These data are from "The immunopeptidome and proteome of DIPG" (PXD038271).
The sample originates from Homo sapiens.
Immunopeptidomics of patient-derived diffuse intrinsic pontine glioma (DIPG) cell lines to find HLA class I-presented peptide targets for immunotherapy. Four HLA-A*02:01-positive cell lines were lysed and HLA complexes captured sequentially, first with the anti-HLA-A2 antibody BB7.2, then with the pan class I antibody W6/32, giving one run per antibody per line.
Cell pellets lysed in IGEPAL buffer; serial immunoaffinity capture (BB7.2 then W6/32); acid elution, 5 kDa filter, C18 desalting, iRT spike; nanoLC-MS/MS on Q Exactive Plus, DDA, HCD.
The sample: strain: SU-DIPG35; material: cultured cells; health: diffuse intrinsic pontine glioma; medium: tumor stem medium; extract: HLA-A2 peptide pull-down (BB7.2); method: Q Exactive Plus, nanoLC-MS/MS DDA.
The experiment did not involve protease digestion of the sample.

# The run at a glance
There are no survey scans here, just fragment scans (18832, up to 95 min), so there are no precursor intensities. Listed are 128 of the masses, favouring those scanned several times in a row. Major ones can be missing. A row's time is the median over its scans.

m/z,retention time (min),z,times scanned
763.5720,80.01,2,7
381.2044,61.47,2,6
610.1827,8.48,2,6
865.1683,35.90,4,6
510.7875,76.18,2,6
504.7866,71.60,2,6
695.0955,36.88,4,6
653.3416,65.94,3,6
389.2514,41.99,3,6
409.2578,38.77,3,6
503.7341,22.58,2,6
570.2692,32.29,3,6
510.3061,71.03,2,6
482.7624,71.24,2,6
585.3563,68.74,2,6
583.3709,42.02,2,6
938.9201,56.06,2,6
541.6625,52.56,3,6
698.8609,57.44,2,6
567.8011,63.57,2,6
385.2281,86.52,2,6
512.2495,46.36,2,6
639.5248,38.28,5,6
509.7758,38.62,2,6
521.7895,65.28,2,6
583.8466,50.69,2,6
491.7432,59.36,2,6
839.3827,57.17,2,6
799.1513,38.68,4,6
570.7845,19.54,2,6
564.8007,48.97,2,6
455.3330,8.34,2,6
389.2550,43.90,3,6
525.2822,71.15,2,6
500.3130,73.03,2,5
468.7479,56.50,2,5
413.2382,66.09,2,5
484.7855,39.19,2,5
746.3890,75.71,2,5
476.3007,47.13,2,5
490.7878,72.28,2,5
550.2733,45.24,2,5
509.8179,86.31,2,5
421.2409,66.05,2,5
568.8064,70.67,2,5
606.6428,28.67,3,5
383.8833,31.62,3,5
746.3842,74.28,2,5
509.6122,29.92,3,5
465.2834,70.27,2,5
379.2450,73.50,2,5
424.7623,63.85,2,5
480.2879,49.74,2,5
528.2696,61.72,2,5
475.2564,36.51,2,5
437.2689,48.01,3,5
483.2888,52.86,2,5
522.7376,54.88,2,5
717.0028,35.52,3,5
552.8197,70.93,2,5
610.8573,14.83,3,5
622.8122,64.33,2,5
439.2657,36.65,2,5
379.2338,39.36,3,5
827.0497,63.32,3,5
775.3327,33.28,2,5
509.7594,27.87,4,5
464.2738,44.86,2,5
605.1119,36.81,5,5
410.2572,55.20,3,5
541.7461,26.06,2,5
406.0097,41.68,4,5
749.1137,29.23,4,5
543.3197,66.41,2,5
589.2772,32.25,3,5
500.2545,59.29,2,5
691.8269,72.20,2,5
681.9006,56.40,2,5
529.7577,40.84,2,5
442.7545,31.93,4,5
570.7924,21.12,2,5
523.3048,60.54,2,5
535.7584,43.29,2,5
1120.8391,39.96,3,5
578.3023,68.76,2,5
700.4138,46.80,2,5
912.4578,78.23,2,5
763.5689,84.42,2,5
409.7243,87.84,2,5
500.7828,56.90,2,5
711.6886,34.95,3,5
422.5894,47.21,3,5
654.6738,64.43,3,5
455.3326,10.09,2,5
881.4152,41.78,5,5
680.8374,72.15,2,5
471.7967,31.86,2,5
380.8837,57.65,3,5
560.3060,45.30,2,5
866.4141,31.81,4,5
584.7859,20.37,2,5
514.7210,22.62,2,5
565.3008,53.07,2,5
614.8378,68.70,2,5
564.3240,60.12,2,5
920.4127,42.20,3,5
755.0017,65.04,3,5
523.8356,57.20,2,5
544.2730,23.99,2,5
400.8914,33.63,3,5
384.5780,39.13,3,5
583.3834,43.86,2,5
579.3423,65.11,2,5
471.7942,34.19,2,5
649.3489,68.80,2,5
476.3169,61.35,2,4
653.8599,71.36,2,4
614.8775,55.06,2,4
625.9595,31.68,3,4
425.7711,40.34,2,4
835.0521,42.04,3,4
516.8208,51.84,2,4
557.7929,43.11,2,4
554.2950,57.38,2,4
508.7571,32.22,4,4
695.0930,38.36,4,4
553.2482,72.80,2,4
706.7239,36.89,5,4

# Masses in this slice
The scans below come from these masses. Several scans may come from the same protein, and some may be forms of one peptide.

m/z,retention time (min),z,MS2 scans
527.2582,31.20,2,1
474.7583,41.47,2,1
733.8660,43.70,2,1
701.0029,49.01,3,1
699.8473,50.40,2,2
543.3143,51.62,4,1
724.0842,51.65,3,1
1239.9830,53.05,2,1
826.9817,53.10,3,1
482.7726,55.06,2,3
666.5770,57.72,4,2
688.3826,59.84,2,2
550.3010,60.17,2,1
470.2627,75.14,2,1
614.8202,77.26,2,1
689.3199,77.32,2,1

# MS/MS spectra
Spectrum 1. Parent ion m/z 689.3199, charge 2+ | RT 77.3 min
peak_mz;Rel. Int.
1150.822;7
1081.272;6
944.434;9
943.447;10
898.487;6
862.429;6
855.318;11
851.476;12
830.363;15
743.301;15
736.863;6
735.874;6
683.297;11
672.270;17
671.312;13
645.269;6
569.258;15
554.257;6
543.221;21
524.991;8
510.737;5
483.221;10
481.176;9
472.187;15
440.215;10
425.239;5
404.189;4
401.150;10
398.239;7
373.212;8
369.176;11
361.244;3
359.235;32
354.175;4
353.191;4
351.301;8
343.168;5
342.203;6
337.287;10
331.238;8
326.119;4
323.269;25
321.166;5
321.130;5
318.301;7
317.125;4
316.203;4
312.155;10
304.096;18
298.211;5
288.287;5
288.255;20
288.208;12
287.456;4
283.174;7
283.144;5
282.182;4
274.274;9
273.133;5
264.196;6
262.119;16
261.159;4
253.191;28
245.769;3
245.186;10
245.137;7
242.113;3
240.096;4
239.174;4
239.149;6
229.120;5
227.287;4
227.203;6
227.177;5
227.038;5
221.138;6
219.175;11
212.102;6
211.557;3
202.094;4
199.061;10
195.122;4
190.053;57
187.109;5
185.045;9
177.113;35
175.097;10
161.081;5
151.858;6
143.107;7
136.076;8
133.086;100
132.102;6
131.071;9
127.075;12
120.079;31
First choice: [+42.0106]-M[+15.9949]NPAAEAEFNIL
Match confidence: very high, 99%
Fragment ions: 190.053 [b1]; 120.079 [imm(F)]; 543.221 [b5]; 304.096 [b2]; 672.270 [b6]; 743.301 [b7]; 569.258 [internal PAAEAE]; 472.187 [b4]; 369.176 [internal PAAE]; 855.318 [b8-NH3]; 440.215 [internal PAAEA]; 401.150 [b3]; 245.186 [y2]; 132.102 [y1]; 342.203 [y3-NH3]; 227.177 [y2-H2O]; 240.096 [b2-CH4SO]; 354.175 [internal NPAA]

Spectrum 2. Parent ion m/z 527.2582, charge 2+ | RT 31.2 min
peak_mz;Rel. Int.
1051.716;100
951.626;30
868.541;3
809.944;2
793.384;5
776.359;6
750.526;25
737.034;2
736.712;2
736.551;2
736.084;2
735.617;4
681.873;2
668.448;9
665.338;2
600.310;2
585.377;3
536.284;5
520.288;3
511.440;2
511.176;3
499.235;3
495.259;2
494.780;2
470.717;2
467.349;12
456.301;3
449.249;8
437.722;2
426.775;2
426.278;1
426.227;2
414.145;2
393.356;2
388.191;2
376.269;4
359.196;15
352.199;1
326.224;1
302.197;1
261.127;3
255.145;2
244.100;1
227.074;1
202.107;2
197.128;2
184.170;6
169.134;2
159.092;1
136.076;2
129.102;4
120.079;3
First choice: LM[+15.9949]QESPPHV
Match confidence: high, 90%
Fragment ions: 449.249 [y4]; 776.359 [y7-NH3]; 536.284 [y5]; 793.384 [y7]; 261.127 [b2]; 197.128 [b2-CH4SO]; 388.191 [y7-H2O 2+]; 495.259 [prec-CH4SO 2+]; 255.145 [y2]; 470.717 [y8 2+]; 352.199 [y3]

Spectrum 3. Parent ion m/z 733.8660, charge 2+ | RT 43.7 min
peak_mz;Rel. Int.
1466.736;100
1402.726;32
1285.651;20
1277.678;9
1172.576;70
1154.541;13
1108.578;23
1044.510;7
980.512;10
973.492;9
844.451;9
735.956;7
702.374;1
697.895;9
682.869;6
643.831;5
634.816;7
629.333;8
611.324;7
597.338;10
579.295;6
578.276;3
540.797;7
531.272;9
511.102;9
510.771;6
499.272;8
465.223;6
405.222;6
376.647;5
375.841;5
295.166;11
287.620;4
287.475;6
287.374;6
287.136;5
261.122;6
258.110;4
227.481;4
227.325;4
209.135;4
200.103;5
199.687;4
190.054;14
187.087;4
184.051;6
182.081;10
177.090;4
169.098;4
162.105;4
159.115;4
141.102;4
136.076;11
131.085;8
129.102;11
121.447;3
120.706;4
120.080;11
First choice: [+42.0106]-M[+15.9949]EKRLQEAQLY
Match confidence: very high, 99%
Fragment ions: 1466.736 [prec]; 1172.576 [b9]; 1108.578 [b9-CH4SO]; 1285.651 [b10]; 190.054 [b1]; 1154.541 [b9-H2O]; 295.166 [y2]; 136.076 [imm(Y)]; 980.512 [b8-CH4SO]; 182.081 [y1]; 973.492 [b7]; 1277.678 [y10]; 844.451 [b6]; 1044.510 [b8]; 634.816 [b10-NH3 2+]; 510.771 [y8 2+]; 578.276 [b9-NH3 2+]

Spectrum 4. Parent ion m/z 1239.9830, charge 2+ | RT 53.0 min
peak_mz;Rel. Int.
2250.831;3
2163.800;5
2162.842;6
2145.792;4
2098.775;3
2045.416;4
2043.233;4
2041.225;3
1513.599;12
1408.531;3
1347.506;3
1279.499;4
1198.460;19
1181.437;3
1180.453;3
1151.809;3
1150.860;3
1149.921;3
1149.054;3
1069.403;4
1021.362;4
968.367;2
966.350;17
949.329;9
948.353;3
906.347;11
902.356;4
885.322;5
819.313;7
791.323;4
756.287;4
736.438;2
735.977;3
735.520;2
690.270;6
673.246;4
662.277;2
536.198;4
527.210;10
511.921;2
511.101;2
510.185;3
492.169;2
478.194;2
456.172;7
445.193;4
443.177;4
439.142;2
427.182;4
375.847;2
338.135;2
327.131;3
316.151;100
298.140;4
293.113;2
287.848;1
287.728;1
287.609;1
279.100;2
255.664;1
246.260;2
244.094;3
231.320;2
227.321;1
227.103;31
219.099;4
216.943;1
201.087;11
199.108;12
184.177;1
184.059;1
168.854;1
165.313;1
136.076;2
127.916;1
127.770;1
First choice: PDNEAYEM[+15.9949]PSEEGYQDYEPEA
Match confidence: very high, 98%
Fragment ions: 316.151 [y3]; 227.103 [internal EP]; 966.350 [b8]; 1513.599 [y13]; 199.108 [internal EP-CO]; 201.087 [y2-H2O]; 527.210 [b5]; 949.329 [b8-NH3]; 819.313 [b7]; 456.172 [b4]; 690.270 [b6]; 2163.800 [b18]; 219.099 [y2]; 902.356 [b8-CH4SO]; 443.177 [internal PSEE]; 427.182 [y4-H2O]; 445.193 [y4]; 298.140 [y3-H2O]; 791.323 [a7]; 673.246 [b6-NH3]; 536.198 [internal QDYE]; 2145.792 [b18-H2O]; 1408.531 [b12]; 327.131 [b3]; 948.353 [b8-H2O]; 244.094 [internal NE]; 510.185 [b5-NH3]; 136.076 [imm(Y)]; 662.277 [a6]; 478.194 [internal NEAY]; 293.113 [internal YE]; 279.100 [internal DY]; 439.142 [b4-NH3]

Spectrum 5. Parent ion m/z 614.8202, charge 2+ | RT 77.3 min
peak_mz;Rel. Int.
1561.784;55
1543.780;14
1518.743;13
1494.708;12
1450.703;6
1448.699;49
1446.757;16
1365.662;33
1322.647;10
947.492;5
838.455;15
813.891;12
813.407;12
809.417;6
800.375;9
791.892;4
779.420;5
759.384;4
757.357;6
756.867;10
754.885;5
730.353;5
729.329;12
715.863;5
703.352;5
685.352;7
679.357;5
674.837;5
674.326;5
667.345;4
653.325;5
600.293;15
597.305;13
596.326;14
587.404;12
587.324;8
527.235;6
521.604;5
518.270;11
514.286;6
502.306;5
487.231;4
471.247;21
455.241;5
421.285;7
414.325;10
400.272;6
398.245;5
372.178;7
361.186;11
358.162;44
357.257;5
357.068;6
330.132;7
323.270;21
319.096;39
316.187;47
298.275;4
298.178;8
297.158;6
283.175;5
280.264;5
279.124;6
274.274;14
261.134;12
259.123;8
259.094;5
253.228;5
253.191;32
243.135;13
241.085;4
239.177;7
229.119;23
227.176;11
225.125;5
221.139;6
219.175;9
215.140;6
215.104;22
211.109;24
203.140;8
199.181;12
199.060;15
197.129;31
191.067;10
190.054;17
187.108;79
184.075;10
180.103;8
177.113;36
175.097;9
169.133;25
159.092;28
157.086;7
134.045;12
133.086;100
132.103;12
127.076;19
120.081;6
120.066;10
First choice: [+42.0106]-SVELEEALPVT
Match confidence: very high, 99%
Fragment ions: 316.187 [y3]; 358.162 [b3]; 211.109 [b2-H2O]; 229.119 [b2]; 471.247 [b4]; 600.293 [b5]; 729.329 [b6]; 120.066 [y1]; 800.375 [b7]; 298.178 [y3-H2O]

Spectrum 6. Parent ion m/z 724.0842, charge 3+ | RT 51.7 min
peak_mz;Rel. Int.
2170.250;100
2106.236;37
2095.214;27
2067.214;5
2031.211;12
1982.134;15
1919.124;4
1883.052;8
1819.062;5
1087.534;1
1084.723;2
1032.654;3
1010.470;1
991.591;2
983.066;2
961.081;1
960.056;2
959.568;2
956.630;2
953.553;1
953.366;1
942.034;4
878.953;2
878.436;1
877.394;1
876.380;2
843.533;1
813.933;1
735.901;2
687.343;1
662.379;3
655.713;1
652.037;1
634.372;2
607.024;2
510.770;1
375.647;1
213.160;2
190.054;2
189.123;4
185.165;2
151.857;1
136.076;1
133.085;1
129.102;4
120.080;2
First choice: [+42.0106]-M[+15.9949]DTSRVQPIKLARVTKVLG
Match confidence: high, 90%
Fragment ions: 2170.250 [prec]; 2095.214 [b18]; 1982.134 [b17]; 2031.211 [b18-CH4SO]; 1883.052 [b16]; 1819.062 [b16-CH4SO]; 2067.214 [a18]; 189.123 [y2]; 942.034 [b16 2+]; 190.054 [b1]; 956.630 [y9]; 1084.723 [y10]; 983.066 [b17-NH3 2+]; 876.380 [b7]; 843.533 [y8]

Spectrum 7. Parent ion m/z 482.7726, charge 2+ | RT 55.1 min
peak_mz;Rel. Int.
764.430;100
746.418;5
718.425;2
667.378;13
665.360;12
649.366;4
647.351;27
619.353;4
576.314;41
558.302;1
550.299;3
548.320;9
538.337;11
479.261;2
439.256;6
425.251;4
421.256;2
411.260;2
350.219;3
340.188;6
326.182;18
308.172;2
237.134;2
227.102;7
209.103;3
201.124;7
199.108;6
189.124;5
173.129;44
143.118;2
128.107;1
First choice: SLPELVHAV
Match confidence: very high, 99%
Fragment ions: 764.430 [y7]; 173.129 [a2]; 576.314 [internal PELVH]; 647.351 [internal PELVHA]; 326.182 [y3]; 667.378 [y6]; 538.337 [y5]; 227.102 [internal PE]; 201.124 [b2]; 340.188 [internal LPE]; 439.256 [internal PELV]; 199.108 [internal PE-CO]; 189.124 [y2]; 746.418 [y7-H2O]; 649.366 [y6-H2O]; 425.251 [y4]; 209.103 [internal HA]; 350.219 [internal LVH]; 421.256 [internal LVHA]; 479.261 [internal ELVH]; 237.134 [internal VH]; 308.172 [y3-H2O]

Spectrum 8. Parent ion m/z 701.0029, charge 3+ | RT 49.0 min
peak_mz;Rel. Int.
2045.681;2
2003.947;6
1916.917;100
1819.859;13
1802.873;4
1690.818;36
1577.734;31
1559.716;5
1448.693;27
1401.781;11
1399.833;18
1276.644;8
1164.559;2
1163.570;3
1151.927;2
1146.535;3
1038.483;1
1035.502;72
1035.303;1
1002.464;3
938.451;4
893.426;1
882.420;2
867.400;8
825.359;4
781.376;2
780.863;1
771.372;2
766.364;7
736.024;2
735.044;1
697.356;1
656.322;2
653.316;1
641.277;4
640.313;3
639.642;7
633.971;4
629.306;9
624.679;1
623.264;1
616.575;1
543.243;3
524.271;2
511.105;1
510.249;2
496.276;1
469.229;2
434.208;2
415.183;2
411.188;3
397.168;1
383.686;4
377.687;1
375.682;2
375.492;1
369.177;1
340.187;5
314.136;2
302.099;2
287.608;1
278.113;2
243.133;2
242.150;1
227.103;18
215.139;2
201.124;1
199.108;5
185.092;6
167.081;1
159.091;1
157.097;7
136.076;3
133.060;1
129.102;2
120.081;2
First choice: PSPEIEGDLQPATHGSRFY
Match confidence: very high, 99%
Fragment ions: 1916.917 [y17]; 1035.502 [y9]; 1690.818 [y15]; 1577.734 [y14]; 1448.693 [y13]; 227.103 [internal PE]; 1819.859 [y16]; 629.306 [y5]; 1276.644 [y11]; 157.097 [a2]; 639.642 [y17 3+]; 766.364 [y6]; 2003.947 [y18]; 185.092 [b2]; 1559.716 [y14-H2O]; 199.108 [internal PE-CO]; 340.187 [internal PEI]; 825.359 [b8]; 641.277 [internal PEIEGD]; 938.451 [b9]; 383.686 [y6 2+]; 1146.535 [b11-NH3]; 136.076 [imm(Y)]; 411.188 [b4]; 1163.570 [b11]; 469.229 [internal PEIE]; 415.183 [internal IEGD]; 243.133 [internal EI]; 434.208 [y7 2+]; 314.136 [internal SPE]; 302.099 [internal EGD]; 215.139 [internal EI-CO]; 120.081 [imm(F)]; 524.271 [b5]; 780.863 [y14-NH3 2+]; 653.316 [b6]; 167.081 [b2-H2O]; 242.150 [internal LQ]; 496.276 [a5]

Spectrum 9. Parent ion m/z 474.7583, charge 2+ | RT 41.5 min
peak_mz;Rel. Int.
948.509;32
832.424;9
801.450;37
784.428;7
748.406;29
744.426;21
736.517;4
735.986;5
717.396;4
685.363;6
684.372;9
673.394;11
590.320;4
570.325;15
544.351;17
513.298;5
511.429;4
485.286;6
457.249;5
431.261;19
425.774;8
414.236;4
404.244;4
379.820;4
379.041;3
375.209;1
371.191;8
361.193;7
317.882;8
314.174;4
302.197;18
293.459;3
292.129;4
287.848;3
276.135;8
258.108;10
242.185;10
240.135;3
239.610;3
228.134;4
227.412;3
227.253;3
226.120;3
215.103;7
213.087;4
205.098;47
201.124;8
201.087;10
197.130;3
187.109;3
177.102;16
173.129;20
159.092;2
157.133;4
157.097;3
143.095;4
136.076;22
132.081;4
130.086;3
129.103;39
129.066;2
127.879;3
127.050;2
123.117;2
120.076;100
First choice: FGAEIKANV
Match confidence: very high, 99%
Fragment ions: 205.098 [b2]; 801.450 [y8]; 744.426 [y7]; 431.261 [y4]; 544.351 [y5]; 177.102 [a2]; 673.394 [y6]; 258.108 [internal GAE]; 276.135 [b3]; 371.191 [internal GAEI]; 215.103 [y2-NH3]; 784.428 [y8-NH3]; 717.396 [b7]; 414.236 [y4-NH3]; 314.174 [internal AEI]

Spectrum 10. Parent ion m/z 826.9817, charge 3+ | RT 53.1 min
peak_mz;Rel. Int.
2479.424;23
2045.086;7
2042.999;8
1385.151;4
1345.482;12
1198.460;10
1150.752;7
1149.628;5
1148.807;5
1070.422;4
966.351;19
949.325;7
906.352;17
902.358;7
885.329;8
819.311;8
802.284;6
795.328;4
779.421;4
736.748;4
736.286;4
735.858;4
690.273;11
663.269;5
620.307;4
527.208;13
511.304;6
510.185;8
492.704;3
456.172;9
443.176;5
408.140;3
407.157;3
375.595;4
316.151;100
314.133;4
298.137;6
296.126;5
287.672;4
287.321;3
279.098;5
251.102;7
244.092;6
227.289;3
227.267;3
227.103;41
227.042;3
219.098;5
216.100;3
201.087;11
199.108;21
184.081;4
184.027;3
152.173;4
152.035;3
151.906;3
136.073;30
The same neutral mass as scan 4, at another charge and at about the same time. Shared peaks include that scan's b4, b5, b6, b7, b8, y2 and y3.
First choice: PDNEAYEM[+15.9949]PSEEGYQDYEPEA
Match confidence: high, 90%
Fragment ions: 316.151 [y3]; 227.103 [internal EP]; 136.073 [imm(Y)]; 199.108 [internal EP-CO]; 966.351 [b8]; 527.208 [b5]; 690.273 [b6]; 201.087 [y2-H2O]; 456.172 [b4]; 819.311 [b7]; 510.185 [b5-NH3]; 949.325 [b8-NH3]; 251.102 [internal DY-CO]; 902.358 [b8-CH4SO]; 298.137 [y3-H2O]; 244.092 [internal NE]; 802.284 [b7-NH3]; 219.098 [y2]; 443.176 [internal PSEE]; 296.126 [internal PSE-H2O]; 279.098 [internal DY]; 314.133 [internal PSE]; 407.157 [internal YQD]; 216.100 [internal NE-CO]; 408.140 [internal DYE]

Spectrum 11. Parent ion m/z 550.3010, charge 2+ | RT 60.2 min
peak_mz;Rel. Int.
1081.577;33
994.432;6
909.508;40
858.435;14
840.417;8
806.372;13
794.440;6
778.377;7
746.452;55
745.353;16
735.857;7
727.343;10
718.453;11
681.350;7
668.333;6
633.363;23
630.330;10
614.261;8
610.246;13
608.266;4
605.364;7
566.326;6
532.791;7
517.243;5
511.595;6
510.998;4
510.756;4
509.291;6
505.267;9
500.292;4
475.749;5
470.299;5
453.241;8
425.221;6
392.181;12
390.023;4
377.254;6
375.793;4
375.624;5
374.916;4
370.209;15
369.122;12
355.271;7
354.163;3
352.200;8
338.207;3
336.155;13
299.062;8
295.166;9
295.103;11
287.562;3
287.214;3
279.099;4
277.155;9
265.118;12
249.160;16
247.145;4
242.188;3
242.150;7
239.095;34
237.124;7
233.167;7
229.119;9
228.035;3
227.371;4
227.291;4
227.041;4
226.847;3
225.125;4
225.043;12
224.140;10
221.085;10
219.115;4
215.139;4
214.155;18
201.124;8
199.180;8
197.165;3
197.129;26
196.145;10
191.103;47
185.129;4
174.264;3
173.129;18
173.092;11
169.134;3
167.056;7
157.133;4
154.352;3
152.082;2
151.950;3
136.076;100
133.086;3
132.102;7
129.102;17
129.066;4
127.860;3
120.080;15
First choice: KLIDYIYTA
Match confidence: very high, 99%
Fragment ions: 136.076 [imm(Y)]; 746.452 [b6]; 191.103 [y2]; 909.508 [b7]; 633.363 [b5]; 745.353 [y6]; 858.435 [y7]; 336.155 [y3-H2O]; 392.181 [internal IDY]; 718.453 [a6]; 173.092 [y2-H2O]; 727.343 [y6-H2O]; 505.267 [internal LIDY]; 840.417 [y7-H2O]; 355.271 [b3]; 605.364 [a5]; 470.299 [b4]; 242.188 [b2]; 354.163 [y3]

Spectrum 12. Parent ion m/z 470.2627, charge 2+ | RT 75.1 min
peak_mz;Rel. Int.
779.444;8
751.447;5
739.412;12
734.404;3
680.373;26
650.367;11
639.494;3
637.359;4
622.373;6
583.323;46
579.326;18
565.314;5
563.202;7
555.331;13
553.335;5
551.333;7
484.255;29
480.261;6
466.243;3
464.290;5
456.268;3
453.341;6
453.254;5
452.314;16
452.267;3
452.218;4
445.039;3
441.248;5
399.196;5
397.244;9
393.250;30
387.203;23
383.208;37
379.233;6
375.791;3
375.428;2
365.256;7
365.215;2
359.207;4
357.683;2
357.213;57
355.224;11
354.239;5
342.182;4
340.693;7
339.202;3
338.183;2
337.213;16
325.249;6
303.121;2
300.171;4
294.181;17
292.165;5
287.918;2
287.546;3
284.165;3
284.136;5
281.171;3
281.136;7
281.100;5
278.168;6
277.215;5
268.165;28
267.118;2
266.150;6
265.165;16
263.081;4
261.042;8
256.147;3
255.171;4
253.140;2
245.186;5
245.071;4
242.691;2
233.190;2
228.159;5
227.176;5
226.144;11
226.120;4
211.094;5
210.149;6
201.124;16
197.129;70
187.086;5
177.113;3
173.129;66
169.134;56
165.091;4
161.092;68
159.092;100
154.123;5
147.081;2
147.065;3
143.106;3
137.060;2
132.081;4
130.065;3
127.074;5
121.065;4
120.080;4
First choice: SLWPVPVAA
Match confidence: very high, 99%
Fragment ions: 159.092 [imm(W)]; 197.129 [internal PV]; 161.092 [y2]; 173.129 [a2]; 357.213 [y4]; 169.134 [internal PV-CO]; 583.323 [b5]; 383.208 [internal WPV]; 393.250 [internal PVPV]; 484.255 [b4]; 268.165 [internal PVA]; 680.373 [b6]; 387.203 [b3]; 294.181 [internal PVP]; 201.124 [b2]; 555.331 [a5]; 739.412 [y7]; 779.444 [b7]; 480.261 [internal WPVP]; 553.335 [y6]; 751.447 [a7]; 565.314 [b5-H2O]; 464.290 [internal PVPVA]; 359.207 [a3]; 300.171 [internal LW]; 339.202 [y4-H2O]; 466.243 [b4-H2O]

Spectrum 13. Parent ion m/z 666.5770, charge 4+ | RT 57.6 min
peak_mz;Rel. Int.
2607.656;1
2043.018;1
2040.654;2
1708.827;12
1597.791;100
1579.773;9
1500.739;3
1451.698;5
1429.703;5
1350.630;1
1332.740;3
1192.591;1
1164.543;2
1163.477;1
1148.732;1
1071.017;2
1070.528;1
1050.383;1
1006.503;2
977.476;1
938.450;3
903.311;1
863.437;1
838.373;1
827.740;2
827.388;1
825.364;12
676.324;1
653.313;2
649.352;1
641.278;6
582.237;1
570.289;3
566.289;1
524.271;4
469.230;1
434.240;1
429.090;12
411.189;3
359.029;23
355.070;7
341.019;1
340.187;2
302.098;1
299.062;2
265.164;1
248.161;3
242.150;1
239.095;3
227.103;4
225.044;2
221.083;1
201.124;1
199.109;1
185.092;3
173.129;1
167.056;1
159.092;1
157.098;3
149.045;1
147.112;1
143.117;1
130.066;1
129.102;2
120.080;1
Relative to scan 8, this peptide measures about 562.29 Da heavier. The peaks in common include scan 8's b2, b4, b5, b6, b8 and b9. Moved by the same mass: that scan's y9 to 1597.791 (y13 here).
First choice: PSPEIEGDLQPATHGSRFYFWTK
Match confidence: very high, 99%
Fragment ions: 1597.791 [y13]; 825.364 [b8]; 1708.827 [y14-NH3]; 1579.773 [y13-H2O]; 641.278 [internal PEIEGD]; 1429.703 [y11]; 227.103 [internal PE]; 524.271 [b5]; 1500.739 [y12]; 938.450 [b9]; 157.098 [a2]; 185.092 [b2]; 411.189 [b4]; 248.161 [y2]; 653.313 [b6]; 129.102 [y1-H2O]; 340.187 [internal PEI]; 469.230 [internal PEIE]; 120.080 [imm(F)]; 242.150 [internal LQ]; 199.109 [internal PE-CO]; 147.112 [y1]; 977.476 [y16 2+]; 302.098 [internal EGD]; 863.437 [y14 2+]; 159.092 [imm(W)]; 434.240 [y3]; 1070.528 [y18 2+]

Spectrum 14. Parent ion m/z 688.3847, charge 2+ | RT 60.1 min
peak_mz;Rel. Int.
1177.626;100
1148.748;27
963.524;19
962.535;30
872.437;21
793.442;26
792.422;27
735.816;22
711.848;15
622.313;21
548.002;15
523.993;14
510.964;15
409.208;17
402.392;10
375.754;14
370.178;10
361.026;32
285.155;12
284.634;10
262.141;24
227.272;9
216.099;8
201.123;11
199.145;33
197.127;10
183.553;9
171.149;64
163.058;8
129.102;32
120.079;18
First choice: VVTNGLGINVFKD
Match confidence: very high, 99%
Fragment ions: 1177.626 [y11]; 171.149 [a2]; 199.145 [b2]; 962.535 [y9]; 792.422 [y7]; 262.141 [y2]; 120.079 [imm(F)]; 409.208 [y3]; 285.155 [internal NGL]; 201.123 [internal VT]; 216.099 [internal TN]

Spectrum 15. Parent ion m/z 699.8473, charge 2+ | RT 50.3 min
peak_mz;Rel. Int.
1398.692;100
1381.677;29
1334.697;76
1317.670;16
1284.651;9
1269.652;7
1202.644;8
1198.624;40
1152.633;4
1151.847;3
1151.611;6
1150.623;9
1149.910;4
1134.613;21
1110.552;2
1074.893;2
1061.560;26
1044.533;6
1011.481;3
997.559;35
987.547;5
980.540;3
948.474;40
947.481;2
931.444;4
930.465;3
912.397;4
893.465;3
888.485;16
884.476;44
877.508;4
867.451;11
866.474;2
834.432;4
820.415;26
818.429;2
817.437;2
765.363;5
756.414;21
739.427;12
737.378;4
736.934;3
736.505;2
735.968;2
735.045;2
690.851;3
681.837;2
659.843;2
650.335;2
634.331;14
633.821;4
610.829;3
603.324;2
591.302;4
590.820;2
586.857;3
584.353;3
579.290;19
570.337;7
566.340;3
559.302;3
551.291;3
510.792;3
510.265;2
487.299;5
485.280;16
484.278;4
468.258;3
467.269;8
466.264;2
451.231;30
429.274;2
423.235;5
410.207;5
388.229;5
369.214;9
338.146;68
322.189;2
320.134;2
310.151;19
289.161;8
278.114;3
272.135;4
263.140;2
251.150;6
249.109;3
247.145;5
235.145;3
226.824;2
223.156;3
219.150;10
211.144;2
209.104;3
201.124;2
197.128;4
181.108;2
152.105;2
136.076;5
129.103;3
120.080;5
First choice: [+42.0106]-SAHLQWM[+15.9949]VVRN
Match confidence: very high, 99%
Fragment ions: 1398.692 [prec]; 338.146 [b3]; 884.476 [y7-CH4SO]; 948.474 [y7]; 1198.624 [y9]; 997.559 [y8-CH4SO]; 451.231 [b4]; 820.415 [y6]; 1061.560 [y8]; 756.414 [y6-CH4SO]; 1134.613 [y9-CH4SO]; 579.290 [b5]; 310.151 [a3]; 634.331 [y5]; 1202.644 [b10-CH4SO]; 289.161 [y2]; 570.337 [y5-CH4SO]; 1269.652 [y10]; 1044.533 [y8-NH3]; 487.299 [y4]; 423.235 [a4]; 765.363 [b6]; 388.229 [y3]; 633.821 [b10 2+]; 931.444 [y7-NH3]; 737.378 [a6]; 591.302 [y9-NH3 2+]; 272.135 [y2-NH3]; 912.397 [b7]; 1011.481 [b8]; 690.851 [prec-H2O 2+]; 551.291 [a5]; 1110.552 [b9]; 320.134 [b3-H2O]; 322.189 [internal AHL]

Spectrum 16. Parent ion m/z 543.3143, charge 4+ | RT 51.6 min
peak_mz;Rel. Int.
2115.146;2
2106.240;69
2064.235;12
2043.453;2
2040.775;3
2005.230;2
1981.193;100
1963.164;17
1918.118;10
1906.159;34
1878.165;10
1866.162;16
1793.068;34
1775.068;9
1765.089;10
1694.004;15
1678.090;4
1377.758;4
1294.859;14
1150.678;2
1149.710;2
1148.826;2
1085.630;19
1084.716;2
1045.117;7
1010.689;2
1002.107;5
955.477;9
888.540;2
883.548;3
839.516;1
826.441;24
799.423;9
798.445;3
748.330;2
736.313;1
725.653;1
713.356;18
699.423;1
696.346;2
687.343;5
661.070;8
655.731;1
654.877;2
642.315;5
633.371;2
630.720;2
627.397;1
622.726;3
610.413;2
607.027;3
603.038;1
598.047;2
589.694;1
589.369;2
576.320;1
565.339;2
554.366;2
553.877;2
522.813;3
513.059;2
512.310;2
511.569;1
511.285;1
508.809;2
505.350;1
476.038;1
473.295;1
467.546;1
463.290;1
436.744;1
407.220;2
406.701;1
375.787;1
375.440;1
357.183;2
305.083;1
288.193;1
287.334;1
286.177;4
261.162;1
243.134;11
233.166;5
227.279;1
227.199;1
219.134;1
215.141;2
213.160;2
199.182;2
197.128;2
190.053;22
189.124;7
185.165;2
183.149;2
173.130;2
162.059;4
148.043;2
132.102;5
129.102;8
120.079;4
The same neutral mass as scan 6, in a different charge state and at about the same time. Shared peaks include scan 6's b1, y2 and y10.
First choice: [+42.0106]-M[+15.9949]DTSRVQPIKLARVTKVLG
Match confidence: very high, 99%
Fragment ions: 1981.193 [y18]; 190.053 [b1]; 1085.630 [prec 2+]; 1963.164 [y18-H2O]; 1866.162 [y17]; 1294.859 [y12]; 1918.118 [b17-CH4SO]; 661.070 [y18 3+]; 189.124 [y2]; 1678.090 [y15]; 162.059 [a1]; 622.726 [y17 3+]; 1084.716 [y10]; 748.330 [b6]; 305.083 [b2]; 288.193 [y3]

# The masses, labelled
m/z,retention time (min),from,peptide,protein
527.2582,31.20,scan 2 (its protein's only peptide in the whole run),LM[+15.9949]QESPPHV,TOPBP1 (rests on one peptide)
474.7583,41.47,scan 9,FGAEIKANV,MMP14
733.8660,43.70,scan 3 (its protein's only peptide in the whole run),[+42.0106]-M[+15.9949]EKRLQEAQLY,TTC9C (rests on one peptide)
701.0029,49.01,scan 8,PSPEIEGDLQPATHGSRFY,NDUFA8
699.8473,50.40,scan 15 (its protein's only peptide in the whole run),[+42.0106]-SAHLQWM[+15.9949]VVRN,RPL28 (rests on one peptide)
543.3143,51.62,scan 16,[+42.0106]-M[+15.9949]DTSRVQPIKLARVTKVLG,RPS28
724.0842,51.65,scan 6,[+42.0106]-M[+15.9949]DTSRVQPIKLARVTKVLG,RPS28
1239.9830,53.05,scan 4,PDNEAYEM[+15.9949]PSEEGYQDYEPEA,SNCA
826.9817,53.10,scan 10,PDNEAYEM[+15.9949]PSEEGYQDYEPEA,SNCA
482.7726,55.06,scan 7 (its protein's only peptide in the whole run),SLPELVHAV,SESN3 (rests on one peptide)
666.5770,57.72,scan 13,PSPEIEGDLQPATHGSRFYFWTK,NDUFA8
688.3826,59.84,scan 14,VVTNGLGINVFKD,NAMPT
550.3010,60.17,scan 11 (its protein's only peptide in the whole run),KLIDYIYTA,KLHL3 (rests on one peptide)
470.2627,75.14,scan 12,SLWPVPVAA,TTC28
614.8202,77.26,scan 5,[+42.0106]-SVELEEALPVT,H1-10
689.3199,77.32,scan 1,[+42.0106]-M[+15.9949]NPAAEAEFNIL,NAMPT

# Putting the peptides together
- Scans 1 and 14: 2 peptides of Nicotinamide phosphoribosyltransferase (NAMPT, P43490). These scans cover residues 1-12 and 404-416 of its 491 residues.
- Scans 8 and 13: 2 peptides of NADH dehydrogenase [ubiquinone] 1 alpha subcomplex subunit 8 (NDUFA8, P51970). These scans cover residues 150-172 of its 172 residues.